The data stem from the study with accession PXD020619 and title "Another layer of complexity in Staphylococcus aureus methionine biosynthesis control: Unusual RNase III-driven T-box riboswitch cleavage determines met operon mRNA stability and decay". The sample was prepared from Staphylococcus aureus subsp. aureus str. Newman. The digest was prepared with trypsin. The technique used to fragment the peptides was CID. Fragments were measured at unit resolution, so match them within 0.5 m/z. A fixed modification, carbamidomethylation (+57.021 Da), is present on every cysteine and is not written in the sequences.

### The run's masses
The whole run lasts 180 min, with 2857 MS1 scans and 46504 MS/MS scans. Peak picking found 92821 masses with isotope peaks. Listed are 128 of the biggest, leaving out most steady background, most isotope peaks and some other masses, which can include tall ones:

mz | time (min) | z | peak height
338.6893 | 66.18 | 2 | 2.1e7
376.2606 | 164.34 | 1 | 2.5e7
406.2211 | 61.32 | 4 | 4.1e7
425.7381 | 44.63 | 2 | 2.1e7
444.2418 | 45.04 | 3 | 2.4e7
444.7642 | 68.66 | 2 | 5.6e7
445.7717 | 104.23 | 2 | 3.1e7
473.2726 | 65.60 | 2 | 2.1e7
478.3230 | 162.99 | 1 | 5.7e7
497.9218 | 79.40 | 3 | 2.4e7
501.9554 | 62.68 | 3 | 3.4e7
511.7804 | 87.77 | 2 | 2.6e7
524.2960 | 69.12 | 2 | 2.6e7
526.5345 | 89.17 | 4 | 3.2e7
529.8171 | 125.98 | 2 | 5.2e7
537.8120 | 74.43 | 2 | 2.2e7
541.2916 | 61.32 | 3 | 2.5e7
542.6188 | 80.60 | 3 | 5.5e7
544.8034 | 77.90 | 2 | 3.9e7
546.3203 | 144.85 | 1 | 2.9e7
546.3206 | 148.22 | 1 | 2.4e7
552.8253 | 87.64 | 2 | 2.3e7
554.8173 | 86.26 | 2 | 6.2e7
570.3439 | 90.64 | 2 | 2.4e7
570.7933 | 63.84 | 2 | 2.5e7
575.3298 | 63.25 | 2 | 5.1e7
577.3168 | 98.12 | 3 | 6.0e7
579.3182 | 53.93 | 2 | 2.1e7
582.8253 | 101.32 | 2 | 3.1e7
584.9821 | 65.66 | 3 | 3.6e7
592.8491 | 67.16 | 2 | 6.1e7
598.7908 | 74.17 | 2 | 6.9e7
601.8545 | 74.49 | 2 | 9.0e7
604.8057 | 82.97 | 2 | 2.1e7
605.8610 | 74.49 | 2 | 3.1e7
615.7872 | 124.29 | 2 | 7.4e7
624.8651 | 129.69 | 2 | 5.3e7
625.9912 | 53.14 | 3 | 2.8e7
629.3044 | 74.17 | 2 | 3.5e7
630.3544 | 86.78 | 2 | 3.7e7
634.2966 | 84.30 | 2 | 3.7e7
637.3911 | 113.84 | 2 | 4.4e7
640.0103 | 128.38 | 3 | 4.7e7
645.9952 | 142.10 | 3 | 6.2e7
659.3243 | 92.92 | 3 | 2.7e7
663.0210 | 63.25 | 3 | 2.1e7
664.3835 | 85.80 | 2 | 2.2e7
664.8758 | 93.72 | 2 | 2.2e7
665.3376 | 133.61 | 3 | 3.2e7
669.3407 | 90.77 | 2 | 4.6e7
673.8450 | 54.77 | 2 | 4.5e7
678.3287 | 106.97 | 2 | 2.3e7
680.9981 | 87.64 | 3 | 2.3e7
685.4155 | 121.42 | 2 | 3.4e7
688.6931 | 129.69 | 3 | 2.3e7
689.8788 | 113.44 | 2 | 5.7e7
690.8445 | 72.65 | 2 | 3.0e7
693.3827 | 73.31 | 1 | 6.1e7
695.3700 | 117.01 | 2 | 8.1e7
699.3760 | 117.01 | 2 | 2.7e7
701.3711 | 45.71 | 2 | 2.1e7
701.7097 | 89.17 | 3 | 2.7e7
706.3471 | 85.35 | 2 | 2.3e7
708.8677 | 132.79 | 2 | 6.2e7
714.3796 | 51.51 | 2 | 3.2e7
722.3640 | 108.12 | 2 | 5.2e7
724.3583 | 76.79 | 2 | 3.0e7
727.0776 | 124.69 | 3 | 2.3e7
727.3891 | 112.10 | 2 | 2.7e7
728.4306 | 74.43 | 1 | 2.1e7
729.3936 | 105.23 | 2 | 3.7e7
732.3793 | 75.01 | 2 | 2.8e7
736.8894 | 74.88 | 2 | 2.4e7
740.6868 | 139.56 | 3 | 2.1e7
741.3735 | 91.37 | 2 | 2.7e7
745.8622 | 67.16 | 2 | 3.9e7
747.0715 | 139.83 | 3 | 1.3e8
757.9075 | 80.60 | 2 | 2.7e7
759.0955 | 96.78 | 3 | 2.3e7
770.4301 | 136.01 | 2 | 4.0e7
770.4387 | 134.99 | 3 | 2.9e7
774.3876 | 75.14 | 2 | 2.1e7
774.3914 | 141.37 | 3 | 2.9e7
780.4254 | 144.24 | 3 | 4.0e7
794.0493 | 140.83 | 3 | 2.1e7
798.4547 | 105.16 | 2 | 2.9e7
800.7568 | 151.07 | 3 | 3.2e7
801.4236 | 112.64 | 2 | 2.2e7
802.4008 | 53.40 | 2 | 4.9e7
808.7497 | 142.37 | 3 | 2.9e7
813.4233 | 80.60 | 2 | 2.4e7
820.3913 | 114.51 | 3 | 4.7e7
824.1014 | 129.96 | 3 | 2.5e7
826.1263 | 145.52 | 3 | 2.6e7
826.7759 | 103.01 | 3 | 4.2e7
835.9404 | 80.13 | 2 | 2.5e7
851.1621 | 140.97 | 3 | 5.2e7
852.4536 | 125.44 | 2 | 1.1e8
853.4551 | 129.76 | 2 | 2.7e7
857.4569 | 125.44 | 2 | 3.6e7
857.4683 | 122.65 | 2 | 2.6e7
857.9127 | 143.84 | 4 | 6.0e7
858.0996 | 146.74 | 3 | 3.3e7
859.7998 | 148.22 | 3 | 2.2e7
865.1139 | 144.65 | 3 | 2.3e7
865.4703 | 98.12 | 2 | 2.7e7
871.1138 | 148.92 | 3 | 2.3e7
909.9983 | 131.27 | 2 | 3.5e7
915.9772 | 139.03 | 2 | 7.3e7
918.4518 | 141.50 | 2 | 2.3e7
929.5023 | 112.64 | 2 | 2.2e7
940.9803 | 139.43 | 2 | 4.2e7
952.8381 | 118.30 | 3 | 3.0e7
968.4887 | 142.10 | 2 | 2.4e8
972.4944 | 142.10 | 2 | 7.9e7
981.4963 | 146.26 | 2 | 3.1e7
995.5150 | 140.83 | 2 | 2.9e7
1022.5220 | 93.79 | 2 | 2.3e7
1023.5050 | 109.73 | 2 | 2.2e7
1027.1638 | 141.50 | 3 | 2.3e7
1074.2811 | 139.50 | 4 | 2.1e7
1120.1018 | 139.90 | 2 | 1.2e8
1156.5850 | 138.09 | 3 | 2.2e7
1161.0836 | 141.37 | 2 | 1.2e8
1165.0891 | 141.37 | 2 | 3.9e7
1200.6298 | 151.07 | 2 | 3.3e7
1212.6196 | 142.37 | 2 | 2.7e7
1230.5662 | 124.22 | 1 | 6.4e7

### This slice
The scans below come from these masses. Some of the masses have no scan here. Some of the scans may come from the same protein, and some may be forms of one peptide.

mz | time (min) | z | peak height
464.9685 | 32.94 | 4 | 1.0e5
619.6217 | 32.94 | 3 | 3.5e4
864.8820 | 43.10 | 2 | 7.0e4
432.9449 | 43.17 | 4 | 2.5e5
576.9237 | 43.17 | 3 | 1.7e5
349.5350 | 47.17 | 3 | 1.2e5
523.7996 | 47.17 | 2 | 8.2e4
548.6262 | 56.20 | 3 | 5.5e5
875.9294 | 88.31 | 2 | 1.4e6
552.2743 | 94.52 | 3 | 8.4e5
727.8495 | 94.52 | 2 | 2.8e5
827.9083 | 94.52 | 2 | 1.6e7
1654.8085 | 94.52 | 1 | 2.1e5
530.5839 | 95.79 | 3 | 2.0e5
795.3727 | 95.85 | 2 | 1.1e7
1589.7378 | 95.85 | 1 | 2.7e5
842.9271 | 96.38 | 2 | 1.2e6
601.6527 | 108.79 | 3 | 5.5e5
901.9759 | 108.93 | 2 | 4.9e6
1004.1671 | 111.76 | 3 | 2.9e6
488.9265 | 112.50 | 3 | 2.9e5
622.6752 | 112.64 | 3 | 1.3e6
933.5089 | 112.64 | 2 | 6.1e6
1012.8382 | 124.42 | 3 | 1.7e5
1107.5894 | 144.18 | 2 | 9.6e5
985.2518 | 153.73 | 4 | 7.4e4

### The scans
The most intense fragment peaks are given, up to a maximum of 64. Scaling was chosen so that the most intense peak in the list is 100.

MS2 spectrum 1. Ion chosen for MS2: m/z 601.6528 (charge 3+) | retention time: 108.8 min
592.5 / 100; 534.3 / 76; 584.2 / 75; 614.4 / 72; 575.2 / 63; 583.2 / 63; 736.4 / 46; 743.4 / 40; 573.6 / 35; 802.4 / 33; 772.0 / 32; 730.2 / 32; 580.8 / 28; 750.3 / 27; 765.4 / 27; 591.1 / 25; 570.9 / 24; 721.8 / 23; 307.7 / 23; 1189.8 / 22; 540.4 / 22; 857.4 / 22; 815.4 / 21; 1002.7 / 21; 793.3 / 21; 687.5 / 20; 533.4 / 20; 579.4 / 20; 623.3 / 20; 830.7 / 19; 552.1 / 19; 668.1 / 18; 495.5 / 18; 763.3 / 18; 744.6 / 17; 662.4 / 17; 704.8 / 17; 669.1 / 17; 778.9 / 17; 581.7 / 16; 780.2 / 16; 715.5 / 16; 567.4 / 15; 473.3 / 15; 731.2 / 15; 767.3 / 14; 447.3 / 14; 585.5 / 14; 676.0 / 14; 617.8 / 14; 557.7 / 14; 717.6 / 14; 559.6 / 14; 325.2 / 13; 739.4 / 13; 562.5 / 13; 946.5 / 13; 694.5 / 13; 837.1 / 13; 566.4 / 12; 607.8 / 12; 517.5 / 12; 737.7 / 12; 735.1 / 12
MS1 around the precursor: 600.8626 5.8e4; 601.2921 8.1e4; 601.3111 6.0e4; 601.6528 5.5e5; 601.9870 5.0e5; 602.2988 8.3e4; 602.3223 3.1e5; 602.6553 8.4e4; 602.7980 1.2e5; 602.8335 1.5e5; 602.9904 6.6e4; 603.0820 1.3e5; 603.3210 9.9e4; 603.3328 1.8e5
Interpreted peaks:
y5 517.5
y10++ 534.3
y11++ 591.1
y6 614.4
b6 623.3
b14-H2O++ 735.1
b7 736.4
y7 743.4
y7 iso1 744.6
y15++ 778.9
y8 857.4
b9 946.5
b11 1189.8
Best match: FVGFATLPINEPEAAAR - 99%
From: Amidohydrolase family protein (NWMN_2479, A0A0H3KJ04)

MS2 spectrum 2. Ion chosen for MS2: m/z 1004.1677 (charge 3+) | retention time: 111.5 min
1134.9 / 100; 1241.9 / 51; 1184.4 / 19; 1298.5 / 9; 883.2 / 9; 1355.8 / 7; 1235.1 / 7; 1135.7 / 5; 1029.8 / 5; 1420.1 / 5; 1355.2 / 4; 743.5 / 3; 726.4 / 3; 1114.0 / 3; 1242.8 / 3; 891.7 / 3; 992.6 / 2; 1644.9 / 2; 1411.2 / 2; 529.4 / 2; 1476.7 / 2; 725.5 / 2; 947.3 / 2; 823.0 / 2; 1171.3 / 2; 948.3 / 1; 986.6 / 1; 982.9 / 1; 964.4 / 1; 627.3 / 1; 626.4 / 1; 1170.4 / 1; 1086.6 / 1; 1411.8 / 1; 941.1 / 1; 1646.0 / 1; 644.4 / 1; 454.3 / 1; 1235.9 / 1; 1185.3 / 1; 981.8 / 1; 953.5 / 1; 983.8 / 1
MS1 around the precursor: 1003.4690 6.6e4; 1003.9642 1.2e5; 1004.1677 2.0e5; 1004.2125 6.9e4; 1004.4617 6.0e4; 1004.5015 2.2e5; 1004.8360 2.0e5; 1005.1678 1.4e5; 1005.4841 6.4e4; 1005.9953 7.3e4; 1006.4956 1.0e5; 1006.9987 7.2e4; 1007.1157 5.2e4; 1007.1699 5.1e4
Interpreted peaks:
b7-NH3 726.4
b7 743.5
y15++ 891.7
y17++ 1029.8
y19++ 1134.9
y20++ 1184.4
y21++ 1241.9
y22++ 1298.5
y23++ 1355.2
y24++ 1420.1
y14 1644.9
y14 iso1 1646.0
Best match: TAENLDVPIYLHPAPVNSDIYQSYYK - 90%
From: Amidohydrolase family protein (NWMN_2479, A0A0H3KJ04)

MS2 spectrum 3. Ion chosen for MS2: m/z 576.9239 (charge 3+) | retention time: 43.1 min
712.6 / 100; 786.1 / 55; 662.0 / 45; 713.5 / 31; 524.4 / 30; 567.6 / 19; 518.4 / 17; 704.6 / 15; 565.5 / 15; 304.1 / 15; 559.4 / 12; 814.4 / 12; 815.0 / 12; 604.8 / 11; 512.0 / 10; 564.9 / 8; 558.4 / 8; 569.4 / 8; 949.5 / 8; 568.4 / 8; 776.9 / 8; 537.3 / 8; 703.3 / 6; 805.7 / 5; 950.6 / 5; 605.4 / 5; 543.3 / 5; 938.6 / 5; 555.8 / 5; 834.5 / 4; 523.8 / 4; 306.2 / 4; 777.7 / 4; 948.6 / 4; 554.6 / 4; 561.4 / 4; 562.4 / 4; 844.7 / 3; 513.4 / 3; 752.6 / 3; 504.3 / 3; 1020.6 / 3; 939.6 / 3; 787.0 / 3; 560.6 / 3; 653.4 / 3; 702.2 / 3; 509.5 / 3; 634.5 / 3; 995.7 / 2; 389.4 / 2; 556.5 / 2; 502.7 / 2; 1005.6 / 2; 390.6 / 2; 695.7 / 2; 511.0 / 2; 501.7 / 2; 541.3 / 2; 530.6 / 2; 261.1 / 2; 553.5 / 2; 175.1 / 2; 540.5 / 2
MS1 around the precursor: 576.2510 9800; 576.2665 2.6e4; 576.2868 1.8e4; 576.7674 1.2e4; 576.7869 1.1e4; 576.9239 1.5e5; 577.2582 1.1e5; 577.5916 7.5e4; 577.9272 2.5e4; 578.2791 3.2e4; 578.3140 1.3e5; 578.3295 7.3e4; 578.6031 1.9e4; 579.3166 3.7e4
Interpreted peaks:
y1 175.1
y2 304.1
b3 306.2
y8++ 512.0
y13+++ 524.4
y9++ 569.4
y10++ 604.8
y11++ 662.0
b13-H2O++ 704.6
y12++ 712.6
y13++ 786.1
y14++ 814.4
b9 949.5
b9 iso1 950.6
Best match: TGFTNADELSHHDER - 99%
From: Amidohydrolase family protein (NWMN_2479, A0A0H3KJ04)

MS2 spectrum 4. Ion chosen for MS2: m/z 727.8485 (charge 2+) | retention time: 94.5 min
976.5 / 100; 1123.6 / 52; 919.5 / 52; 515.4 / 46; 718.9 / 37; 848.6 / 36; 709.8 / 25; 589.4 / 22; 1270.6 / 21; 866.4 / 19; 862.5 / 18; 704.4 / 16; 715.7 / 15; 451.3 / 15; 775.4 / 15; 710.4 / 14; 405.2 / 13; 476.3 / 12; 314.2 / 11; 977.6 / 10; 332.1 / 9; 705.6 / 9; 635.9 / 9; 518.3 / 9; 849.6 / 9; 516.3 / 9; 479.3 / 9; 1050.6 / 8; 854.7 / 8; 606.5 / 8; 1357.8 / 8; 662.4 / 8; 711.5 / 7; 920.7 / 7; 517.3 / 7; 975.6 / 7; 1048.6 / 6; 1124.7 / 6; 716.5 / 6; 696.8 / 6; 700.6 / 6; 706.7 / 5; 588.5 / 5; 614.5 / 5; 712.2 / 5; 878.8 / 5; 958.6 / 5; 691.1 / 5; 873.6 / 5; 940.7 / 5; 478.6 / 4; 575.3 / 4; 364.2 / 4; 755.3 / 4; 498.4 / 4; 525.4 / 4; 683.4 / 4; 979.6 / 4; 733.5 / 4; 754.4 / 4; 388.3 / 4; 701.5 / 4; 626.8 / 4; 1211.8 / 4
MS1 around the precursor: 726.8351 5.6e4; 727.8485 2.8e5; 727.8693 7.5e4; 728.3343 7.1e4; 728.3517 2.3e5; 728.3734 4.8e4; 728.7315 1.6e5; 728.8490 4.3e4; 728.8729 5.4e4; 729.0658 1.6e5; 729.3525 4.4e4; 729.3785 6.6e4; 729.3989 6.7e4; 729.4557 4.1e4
Interpreted peaks:
b3-H2O 314.2
b3 332.1
y4 405.2
a4 451.3
y5 476.3
b4 479.3
b5-H2O 518.3
b6-H2O 575.3
y6 589.4
y13++ 635.9
b7-H2O 662.4
y7 704.4
y7 iso1 705.6
precursor-H2O++ 718.9
b8-H2O 733.5
y8 775.4
y9 862.5
b9 866.4
y10 919.5
y10 iso1 920.7
y11-H2O 958.6
y11 976.5
y11 iso1 977.6
b10 979.6
b11 1050.6
y12 1123.6
y12 iso1 1124.7
y13 1270.6
y14 1357.8
Best match: PSFFGGSADLAGSNK - 99%
From: Transketolase (tkt, P66962)

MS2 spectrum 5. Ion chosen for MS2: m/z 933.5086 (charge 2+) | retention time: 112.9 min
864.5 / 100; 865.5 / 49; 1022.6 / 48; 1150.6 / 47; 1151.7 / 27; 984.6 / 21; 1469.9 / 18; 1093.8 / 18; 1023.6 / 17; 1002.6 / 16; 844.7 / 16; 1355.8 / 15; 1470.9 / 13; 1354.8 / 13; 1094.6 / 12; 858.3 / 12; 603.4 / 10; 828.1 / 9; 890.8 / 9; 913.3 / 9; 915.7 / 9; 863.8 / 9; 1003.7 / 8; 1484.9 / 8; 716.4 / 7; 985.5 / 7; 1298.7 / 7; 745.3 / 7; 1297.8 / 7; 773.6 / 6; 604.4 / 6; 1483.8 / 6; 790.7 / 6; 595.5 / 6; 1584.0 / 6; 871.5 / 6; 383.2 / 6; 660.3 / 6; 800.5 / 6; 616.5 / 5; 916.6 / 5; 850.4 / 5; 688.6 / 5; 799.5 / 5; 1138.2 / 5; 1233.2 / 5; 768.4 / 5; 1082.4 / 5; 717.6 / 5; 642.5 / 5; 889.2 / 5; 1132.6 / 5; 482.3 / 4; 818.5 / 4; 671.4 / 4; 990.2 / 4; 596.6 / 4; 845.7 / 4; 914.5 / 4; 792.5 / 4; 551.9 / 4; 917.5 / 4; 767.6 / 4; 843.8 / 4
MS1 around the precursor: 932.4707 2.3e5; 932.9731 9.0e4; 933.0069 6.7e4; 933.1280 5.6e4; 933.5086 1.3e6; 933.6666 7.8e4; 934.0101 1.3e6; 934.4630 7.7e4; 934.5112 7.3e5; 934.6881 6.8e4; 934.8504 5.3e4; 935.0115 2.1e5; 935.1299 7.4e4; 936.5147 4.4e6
Interpreted peaks:
y3 383.2
y4 482.3
y5 595.5
a7 688.6
b7 716.4
y7 767.6
b8 773.6
b9 844.7
b9 iso1 845.7
y8 864.5
y8 iso1 865.5
b11-H2O 984.6
b11-H2O iso1 985.5
b11 1002.6
b11 iso1 1003.7
y10 1022.6
y10 iso1 1023.6
y11 1093.8
y11 iso1 1094.6
y12-H2O 1132.6
y12 1150.6
y12 iso1 1151.7
y13 1297.8
y14 1354.8
y15 1469.9
y15 iso1 1470.9
b16 1483.8
Best match: VIAIDGFGASAPGDLVVEK(+8) - 99%
From: Transketolase (tkt, P66962)

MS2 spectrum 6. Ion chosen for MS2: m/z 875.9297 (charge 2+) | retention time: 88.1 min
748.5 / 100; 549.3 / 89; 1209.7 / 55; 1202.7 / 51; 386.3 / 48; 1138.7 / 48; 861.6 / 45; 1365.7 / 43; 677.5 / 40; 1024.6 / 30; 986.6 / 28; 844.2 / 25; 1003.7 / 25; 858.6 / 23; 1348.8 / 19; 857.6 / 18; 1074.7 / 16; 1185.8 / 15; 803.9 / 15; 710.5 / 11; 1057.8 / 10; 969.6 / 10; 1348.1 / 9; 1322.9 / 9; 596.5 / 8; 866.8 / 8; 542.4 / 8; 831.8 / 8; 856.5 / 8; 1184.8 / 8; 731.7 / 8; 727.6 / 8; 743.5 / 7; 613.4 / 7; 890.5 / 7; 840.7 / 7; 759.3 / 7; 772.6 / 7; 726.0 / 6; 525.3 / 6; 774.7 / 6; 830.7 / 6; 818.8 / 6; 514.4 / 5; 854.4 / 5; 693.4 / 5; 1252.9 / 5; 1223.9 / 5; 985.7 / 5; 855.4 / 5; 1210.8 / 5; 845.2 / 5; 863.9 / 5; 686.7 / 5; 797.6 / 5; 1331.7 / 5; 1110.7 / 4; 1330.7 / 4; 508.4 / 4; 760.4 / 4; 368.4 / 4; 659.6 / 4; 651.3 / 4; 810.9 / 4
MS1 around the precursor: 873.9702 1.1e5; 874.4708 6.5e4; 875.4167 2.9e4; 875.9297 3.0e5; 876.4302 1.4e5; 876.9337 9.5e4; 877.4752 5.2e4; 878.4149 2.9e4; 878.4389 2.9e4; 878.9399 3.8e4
Interpreted peaks:
y3 386.3
a5 514.4
b5-NH3 525.3
b5 542.4
y4 549.3
b6-NH3 596.5
b6 613.4
y5 677.5
b7-NH3 710.5
y12++ 726.0
b7 727.6
y6 748.5
y14-H2O++ 831.8
y14++ 840.7
y7 861.6
precursor-H2O++ 866.8
b8 890.5
b9-NH3 986.6
b9 1003.7
y8 1024.6
b10 1074.7
y9 1138.7
b11-H2O 1184.8
b11 1202.7
y10 1209.7
y10 iso1 1210.8
y11 1322.9
b12 1365.7
Best match: ANDQLANYIAQYPNR - 99%
From: Amidohydrolase family protein (NWMN_2479, A0A0H3KJ04)

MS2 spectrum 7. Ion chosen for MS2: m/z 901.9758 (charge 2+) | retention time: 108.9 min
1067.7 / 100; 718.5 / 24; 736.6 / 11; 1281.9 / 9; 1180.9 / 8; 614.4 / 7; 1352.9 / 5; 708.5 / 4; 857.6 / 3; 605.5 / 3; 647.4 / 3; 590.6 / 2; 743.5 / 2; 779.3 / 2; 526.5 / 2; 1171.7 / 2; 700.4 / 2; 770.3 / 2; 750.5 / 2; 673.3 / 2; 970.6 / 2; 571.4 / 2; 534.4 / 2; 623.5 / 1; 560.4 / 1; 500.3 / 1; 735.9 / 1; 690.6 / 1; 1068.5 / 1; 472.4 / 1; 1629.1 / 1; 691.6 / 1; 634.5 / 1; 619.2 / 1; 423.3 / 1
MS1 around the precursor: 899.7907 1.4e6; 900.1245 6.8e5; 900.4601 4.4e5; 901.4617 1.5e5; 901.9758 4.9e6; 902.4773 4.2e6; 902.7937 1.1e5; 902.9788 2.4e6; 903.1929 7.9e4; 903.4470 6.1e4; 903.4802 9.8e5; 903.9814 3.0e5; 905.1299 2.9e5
Same neutral mass as scan 1, in a different charge state and at about the same time. Recurring here: that scan's b6, b7, y6, y7, y8 and y15++.
Interpreted peaks:
b6-H2O 605.5
y6 614.4
b6 623.5
a7 708.5
b7-H2O 718.5
b7 736.6
y7 743.5
y15++ 779.3
y8 857.6
y10 1067.7
y10 iso1 1068.5
y11 1180.9
y12 1281.9
y13 1352.9
b16 1629.1
Best match: FVGFATLPINEPEAAAR - 99%
From: Amidohydrolase family protein (NWMN_2479, A0A0H3KJ04)

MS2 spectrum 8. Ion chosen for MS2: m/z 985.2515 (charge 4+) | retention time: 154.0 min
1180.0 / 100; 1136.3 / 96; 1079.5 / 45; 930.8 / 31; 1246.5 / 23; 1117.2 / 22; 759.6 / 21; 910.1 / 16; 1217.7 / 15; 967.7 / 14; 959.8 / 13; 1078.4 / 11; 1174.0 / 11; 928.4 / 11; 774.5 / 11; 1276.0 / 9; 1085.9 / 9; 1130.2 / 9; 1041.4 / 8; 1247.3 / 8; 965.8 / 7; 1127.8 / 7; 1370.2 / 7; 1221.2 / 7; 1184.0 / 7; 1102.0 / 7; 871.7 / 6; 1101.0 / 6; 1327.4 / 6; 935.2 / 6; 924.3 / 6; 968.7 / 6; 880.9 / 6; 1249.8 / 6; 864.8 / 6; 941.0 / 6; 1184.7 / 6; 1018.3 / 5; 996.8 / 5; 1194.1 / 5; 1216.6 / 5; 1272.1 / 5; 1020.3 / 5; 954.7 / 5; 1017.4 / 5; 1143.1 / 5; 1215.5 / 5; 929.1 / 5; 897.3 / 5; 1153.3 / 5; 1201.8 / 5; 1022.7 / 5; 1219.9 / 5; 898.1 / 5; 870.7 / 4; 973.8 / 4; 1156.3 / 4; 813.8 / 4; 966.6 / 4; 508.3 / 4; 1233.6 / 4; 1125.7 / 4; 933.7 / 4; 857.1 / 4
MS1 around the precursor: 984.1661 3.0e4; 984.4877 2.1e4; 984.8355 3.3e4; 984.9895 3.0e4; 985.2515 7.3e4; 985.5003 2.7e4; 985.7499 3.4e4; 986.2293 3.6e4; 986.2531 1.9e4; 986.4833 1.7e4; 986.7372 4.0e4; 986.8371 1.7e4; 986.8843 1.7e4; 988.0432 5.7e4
Interpreted peaks:
y14++ 759.6
y17++ 910.1
y18++ 959.8
y9 996.8
y29+++ 1041.4
y30+++ or b21-H2O++ 1079.5
y31+++ 1117.2
y10 1125.7
y32+++ 1136.3
y33+++ 1180.0
y34+++ or b35+++ 1217.7
y23++ 1221.2
y35+++ 1246.5
Best match: LSSIMGLNATFIFTHDSIAVGEDGPTHEPIEQLAGLR as its M+1 isotope - 90%
From: Transketolase (tkt, P66962)

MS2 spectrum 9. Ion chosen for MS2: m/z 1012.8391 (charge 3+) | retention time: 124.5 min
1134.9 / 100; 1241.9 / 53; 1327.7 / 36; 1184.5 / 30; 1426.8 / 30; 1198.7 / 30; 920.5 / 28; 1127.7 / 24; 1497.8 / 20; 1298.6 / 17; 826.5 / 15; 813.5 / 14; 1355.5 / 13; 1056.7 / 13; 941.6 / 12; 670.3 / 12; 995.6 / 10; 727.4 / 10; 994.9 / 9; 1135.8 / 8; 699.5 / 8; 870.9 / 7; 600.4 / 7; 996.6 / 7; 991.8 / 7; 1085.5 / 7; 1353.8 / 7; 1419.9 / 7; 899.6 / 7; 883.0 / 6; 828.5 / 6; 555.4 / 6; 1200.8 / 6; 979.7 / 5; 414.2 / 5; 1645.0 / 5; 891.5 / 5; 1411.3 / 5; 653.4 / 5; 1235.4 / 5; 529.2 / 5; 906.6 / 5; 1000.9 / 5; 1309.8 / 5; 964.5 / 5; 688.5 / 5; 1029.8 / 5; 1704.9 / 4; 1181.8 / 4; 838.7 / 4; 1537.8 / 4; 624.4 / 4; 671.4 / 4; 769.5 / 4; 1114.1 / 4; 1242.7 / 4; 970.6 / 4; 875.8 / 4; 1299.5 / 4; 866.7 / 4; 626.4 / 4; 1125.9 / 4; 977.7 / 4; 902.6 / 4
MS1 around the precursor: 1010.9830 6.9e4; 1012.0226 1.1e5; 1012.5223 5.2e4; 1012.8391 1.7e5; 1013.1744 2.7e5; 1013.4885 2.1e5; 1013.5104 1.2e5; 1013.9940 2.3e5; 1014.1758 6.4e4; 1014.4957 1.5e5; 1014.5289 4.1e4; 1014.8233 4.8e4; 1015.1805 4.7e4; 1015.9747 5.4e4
Interpreted peaks:
a4 414.2
b5 555.4
b6 670.3
b6 iso1 671.4
b7 769.5
y15++ 891.5
y7 964.5
y17++ 1029.8
y19++ 1134.9
y20++ 1184.5
y21++ 1241.9
y22++ 1298.6
y23++ or b24-H2O++ 1355.5
y24++ 1419.9
y14 1645.0
Best match: (+26)-TAENLDVPIYLHPAPVNSDIYQSYYK - 35%
From: Amidohydrolase family protein (NWMN_2479, A0A0H3KJ04), if the peptide is right

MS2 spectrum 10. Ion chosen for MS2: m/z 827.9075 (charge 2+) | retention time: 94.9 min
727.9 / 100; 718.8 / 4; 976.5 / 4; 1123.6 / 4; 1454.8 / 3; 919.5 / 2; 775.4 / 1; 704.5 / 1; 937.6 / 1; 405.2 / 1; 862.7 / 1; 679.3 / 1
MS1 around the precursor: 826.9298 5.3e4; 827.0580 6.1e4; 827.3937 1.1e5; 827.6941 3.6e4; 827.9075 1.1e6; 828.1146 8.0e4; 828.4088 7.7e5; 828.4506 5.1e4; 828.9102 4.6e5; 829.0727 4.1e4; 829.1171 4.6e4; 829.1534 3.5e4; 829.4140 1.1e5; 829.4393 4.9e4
Compared with scan 4, this peptide measures about 200.12 Da heavier. The two peak together, so the shorter may have broken off the longer in the ion source. Recurring here: scan 4's y4, y7, y10, y11 and y12. Shifted by that mass: scan 4's b4 to 679.3 (b6 here).
Interpreted peaks:
y4 405.2
b6 679.3
y7 704.5
y15-H2O++ 718.8
y15++ 727.9
y10 919.5
y11 976.5
y12 1123.6
y15 1454.8
Best match: TVPSFFGGSADLAGSNK - 99%
From: Transketolase (tkt, P66962)

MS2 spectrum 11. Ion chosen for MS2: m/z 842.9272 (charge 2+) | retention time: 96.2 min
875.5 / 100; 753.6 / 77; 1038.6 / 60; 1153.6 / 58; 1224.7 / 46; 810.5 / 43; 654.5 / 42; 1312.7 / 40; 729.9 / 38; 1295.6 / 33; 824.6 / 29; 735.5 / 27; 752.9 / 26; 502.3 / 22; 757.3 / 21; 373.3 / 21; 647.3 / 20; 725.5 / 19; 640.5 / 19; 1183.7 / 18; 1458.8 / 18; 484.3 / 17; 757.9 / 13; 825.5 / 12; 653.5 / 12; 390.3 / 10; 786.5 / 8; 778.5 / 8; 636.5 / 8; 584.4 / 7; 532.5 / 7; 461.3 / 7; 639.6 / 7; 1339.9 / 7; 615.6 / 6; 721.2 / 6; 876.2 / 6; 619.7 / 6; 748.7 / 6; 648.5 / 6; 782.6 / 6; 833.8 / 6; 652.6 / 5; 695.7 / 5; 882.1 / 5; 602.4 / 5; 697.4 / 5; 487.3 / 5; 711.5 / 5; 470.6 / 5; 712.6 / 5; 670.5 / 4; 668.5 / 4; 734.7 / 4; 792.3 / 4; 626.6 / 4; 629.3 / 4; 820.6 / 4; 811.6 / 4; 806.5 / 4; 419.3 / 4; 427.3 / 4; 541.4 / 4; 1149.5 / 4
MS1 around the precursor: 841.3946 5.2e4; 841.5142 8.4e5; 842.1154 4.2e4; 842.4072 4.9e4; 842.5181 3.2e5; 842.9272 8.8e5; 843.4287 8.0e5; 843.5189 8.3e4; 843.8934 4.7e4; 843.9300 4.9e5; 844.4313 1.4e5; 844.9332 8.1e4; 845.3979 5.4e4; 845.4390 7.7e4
Interpreted peaks:
y3 373.3
b3 390.3
b4 461.3
y4-H2O 484.3
y4 502.3
b5 532.5
b6-H2O 629.3
b6 647.3
y12++ 729.9
y6 778.5
y13++ 786.5
b7 810.5
b7 iso1 811.6
y7 875.5
y8 1038.6
y9 1153.6
b10 1183.7
y10 1224.7
y11 1295.6
b11 1312.7
y12 1458.8
Best match: ILYAADYPYIEPEK - 99%
From: Amidohydrolase family protein (NWMN_2479, A0A0H3KJ04)

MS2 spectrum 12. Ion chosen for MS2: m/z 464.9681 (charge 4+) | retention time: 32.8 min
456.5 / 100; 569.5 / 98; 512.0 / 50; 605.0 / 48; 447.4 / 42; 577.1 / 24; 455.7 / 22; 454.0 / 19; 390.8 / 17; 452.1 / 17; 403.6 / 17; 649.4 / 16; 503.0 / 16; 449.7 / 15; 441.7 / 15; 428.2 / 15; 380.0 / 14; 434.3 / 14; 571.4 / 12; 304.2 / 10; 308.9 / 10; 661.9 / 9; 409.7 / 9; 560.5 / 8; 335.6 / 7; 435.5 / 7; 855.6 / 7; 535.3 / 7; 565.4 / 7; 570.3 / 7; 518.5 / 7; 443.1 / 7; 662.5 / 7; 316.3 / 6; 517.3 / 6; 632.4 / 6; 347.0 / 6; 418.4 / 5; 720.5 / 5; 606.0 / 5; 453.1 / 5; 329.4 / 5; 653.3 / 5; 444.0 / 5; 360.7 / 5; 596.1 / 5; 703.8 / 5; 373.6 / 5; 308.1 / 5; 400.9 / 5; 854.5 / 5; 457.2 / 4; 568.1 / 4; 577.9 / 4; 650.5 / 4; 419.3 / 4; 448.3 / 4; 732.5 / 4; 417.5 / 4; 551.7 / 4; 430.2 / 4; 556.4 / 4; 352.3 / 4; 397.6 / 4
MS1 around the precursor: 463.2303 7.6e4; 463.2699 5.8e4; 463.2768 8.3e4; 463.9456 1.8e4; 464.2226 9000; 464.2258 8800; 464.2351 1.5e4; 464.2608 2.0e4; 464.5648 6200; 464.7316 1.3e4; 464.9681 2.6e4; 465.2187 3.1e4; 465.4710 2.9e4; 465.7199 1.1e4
Against scan 3, the neutral mass is about 128.09 Da heavier. Recurring here: that scan's y2, y8++, y9++, y10++ and y11++. Shifted by that mass: scan 3's b3 to 434.3 (b4 here).
Interpreted peaks:
y2 304.2
y9+++ 380.0
y6++ 390.8
y10+++ 403.6
b4 434.3
y11+++ 441.7
y7++ 447.4
y8-H2O++ 503.0
y8++ 512.0
b5 535.3
y4 556.4
y9++ 569.5
y15+++ 577.1
y10++ 605.0
b6 649.4
b6 iso1 650.5
y11++ 661.9
b7 720.5
Best match: KTGFTNADELSHHDER - 99%
From: Amidohydrolase family protein (NWMN_2479, A0A0H3KJ04)

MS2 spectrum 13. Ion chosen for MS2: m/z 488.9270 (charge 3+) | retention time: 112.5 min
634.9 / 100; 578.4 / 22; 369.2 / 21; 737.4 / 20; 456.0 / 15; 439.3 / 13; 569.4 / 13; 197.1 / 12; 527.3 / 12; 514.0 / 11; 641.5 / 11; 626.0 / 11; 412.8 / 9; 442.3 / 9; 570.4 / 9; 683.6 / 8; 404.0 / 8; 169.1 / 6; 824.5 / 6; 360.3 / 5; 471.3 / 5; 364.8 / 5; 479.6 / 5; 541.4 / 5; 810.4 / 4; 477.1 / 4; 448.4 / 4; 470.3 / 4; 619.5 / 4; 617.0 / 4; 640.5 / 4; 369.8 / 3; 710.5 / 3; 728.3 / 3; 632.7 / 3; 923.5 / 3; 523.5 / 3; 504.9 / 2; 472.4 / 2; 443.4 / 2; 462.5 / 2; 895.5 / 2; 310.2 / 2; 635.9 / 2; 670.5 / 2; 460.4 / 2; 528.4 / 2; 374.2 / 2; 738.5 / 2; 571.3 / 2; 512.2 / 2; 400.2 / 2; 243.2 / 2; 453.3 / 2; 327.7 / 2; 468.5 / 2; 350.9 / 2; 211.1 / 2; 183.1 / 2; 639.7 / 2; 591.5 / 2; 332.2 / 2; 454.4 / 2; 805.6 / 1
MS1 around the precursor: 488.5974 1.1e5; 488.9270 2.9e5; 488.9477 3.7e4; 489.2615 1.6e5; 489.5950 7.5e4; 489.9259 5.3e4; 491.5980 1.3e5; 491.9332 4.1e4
Interpreted peaks:
a2 169.1
b2 197.1
b3 310.2
b7++ 364.8
y6++ 369.2
y7++ 412.8
b4 439.3
y8++ 448.4
y3 470.3
y9++ 514.0
y4 527.3
y4 iso1 528.4
y10-H2O++ 569.4
y10++ 578.4
y11-H2O++ 626.0
y11++ 634.9
y5 640.5
b6 641.5
y12++ 670.5
b7-H2O 710.5
b7 728.3
y6 737.4
y6 iso1 738.5
y7 824.5
y8 895.5
Best match: (+26)-VAIEMASPLGWHK - 85%
From: Transketolase (tkt, P66962)

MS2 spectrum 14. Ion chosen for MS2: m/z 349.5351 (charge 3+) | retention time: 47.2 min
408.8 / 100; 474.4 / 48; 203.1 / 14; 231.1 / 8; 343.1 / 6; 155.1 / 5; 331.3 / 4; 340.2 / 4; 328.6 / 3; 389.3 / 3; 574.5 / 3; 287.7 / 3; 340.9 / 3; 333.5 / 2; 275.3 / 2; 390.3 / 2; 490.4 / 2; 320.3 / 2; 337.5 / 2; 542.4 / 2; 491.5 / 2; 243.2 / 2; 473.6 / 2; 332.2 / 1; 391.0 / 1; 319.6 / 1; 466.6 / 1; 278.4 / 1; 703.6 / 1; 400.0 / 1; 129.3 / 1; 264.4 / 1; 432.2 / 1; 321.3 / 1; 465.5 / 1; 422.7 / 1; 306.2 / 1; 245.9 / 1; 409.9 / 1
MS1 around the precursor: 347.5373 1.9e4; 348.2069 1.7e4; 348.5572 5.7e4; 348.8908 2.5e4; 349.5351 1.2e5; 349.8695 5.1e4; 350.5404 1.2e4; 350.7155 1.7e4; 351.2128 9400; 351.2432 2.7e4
Interpreted peaks:
a2 203.1
b2 231.1
y2 275.3
y5++ 287.7
y7++ 408.8
y8++ 474.4
y5 574.5
Best match: VMLEGLEKK - 99%
From: Amidohydrolase family protein (NWMN_2479, A0A0H3KJ04)

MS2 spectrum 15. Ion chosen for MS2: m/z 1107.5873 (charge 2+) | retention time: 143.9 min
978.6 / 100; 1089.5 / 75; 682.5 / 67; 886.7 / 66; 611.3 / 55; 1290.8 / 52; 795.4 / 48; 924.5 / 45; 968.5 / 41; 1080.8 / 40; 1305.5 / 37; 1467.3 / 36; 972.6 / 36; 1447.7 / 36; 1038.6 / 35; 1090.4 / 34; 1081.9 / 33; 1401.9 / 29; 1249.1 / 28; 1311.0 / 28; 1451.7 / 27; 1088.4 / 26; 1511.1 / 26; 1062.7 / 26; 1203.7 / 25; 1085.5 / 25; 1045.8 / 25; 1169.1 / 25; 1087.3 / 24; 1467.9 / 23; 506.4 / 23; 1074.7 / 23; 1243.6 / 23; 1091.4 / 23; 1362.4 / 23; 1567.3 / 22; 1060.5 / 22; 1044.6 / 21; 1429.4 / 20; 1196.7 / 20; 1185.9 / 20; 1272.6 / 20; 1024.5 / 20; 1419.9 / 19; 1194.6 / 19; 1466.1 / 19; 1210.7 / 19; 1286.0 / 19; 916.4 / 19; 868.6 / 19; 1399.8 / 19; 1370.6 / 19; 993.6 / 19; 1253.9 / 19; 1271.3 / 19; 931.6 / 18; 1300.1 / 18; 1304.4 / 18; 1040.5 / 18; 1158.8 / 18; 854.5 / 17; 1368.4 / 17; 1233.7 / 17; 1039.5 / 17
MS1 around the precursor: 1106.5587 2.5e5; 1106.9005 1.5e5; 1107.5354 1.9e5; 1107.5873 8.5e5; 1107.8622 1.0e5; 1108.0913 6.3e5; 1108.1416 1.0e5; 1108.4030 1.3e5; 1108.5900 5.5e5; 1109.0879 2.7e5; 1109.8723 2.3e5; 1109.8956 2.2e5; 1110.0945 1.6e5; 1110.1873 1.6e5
Interpreted peaks:
b5 611.3
b6 682.5
b7 795.4
y8-H2O 868.6
y8 886.7
b8 924.5
b9-H2O 993.6
y10 1074.7
y11 1203.7
y12 1290.8
y13-H2O 1401.9
y13 1419.9
Best match: (+26)-VAWEVALESESTPTSLVLTR - 40%
From: Transketolase (tkt, P66962), if the peptide is right

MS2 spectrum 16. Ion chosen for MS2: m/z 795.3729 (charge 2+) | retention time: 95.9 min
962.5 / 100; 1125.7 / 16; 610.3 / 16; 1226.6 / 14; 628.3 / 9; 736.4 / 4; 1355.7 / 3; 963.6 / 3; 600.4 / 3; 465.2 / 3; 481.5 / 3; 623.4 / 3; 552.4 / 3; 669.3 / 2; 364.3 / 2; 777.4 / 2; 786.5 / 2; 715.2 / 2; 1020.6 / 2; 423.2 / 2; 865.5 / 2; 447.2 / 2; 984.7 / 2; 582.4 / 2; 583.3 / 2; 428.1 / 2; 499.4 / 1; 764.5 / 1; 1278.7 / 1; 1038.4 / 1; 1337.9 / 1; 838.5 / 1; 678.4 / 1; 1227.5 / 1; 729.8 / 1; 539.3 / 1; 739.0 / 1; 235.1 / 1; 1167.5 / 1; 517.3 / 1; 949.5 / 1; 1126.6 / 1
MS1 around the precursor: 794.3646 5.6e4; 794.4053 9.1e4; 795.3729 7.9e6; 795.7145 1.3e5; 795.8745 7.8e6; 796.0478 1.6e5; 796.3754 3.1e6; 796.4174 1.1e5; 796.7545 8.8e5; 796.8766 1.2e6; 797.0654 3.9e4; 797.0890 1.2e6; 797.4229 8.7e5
Interpreted peaks:
b3 364.3
b4 465.2
y4 552.4
a5 600.4
b5-H2O 610.3
y5 623.4
b5 628.3
y11-H2O++ 669.3
y6 736.4
precursor-H2O++ 786.5
b8-H2O 949.5
y8 962.5
y8 iso1 963.6
y9 1125.7
y9 iso1 1126.6
b10 1167.5
y10 1226.6
y10 iso1 1227.5
y11 1355.7
Best match: YAETYPELAEEFK - 99%
From: Transketolase (tkt, P66962)

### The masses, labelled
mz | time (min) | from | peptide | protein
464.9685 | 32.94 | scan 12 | KTGFTNADELSHHDER | Amidohydrolase family protein (A0A0H3KJ04)
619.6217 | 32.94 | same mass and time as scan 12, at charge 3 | KTGFTNADELSHHDER | Amidohydrolase family protein (A0A0H3KJ04)
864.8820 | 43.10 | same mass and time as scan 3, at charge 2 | TGFTNADELSHHDER | Amidohydrolase family protein (A0A0H3KJ04)
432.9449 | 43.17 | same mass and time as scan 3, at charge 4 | TGFTNADELSHHDER | Amidohydrolase family protein (A0A0H3KJ04)
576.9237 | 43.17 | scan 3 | TGFTNADELSHHDER | Amidohydrolase family protein (A0A0H3KJ04)
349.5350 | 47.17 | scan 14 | VMLEGLEKK | Amidohydrolase family protein (A0A0H3KJ04)
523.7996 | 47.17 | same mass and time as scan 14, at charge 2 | VMLEGLEKK | Amidohydrolase family protein (A0A0H3KJ04)
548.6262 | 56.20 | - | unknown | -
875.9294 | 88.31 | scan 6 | ANDQLANYIAQYPNR | Amidohydrolase family protein (A0A0H3KJ04)
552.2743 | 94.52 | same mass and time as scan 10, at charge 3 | TVPSFFGGSADLAGSNK | tkt
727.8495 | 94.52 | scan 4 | PSFFGGSADLAGSNK | tkt
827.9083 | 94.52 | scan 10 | TVPSFFGGSADLAGSNK | tkt
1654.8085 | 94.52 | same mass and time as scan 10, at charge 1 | TVPSFFGGSADLAGSNK | tkt
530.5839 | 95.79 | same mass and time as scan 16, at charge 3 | YAETYPELAEEFK | tkt
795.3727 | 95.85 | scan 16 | YAETYPELAEEFK | tkt
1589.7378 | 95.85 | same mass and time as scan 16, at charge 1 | YAETYPELAEEFK | tkt
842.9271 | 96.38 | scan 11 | ILYAADYPYIEPEK | Amidohydrolase family protein (A0A0H3KJ04)
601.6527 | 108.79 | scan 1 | FVGFATLPINEPEAAAR | Amidohydrolase family protein (A0A0H3KJ04)
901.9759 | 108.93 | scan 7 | FVGFATLPINEPEAAAR | Amidohydrolase family protein (A0A0H3KJ04)
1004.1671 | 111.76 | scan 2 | TAENLDVPIYLHPAPVNSDIYQSYYK | Amidohydrolase family protein (A0A0H3KJ04)
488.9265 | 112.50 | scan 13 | (+26)-VAIEMASPLGWHK | tkt
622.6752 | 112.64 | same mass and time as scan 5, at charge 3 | VIAIDGFGASAPGDLVVEK(+8) | tkt
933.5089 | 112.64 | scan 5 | VIAIDGFGASAPGDLVVEK(+8) | tkt
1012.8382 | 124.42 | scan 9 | (+26)-TAENLDVPIYLHPAPVNSDIYQSYYK (only a guess) | Amidohydrolase family protein (A0A0H3KJ04), if the peptide is right
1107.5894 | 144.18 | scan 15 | (+26)-VAWEVALESESTPTSLVLTR (only a guess) | tkt, if the peptide is right
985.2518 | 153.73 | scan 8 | LSSIMGLNATFIFTHDSIAVGEDGPTHEPIEQLAGLR as its M+1 isotope | tkt

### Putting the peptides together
- Scans 1, 2, 3, 6, 7, 11, 12 and 14: 7 peptides of Amidohydrolase family protein (NWMN_2479, A0A0H3KJ04). These scans cover residues 34-57, 93-124, 160-185 and 290-303 of its 336 residues. Scan 9 may belong here too.
- Scans 4, 5, 8, 10, 13 and 16: 6 peptides of Transketolase (tkt, P66962). These scans cover residues 317-329, 369-385, 446-482, 609-621 and 629-647 of its 662 residues. Scan 15 may belong here too.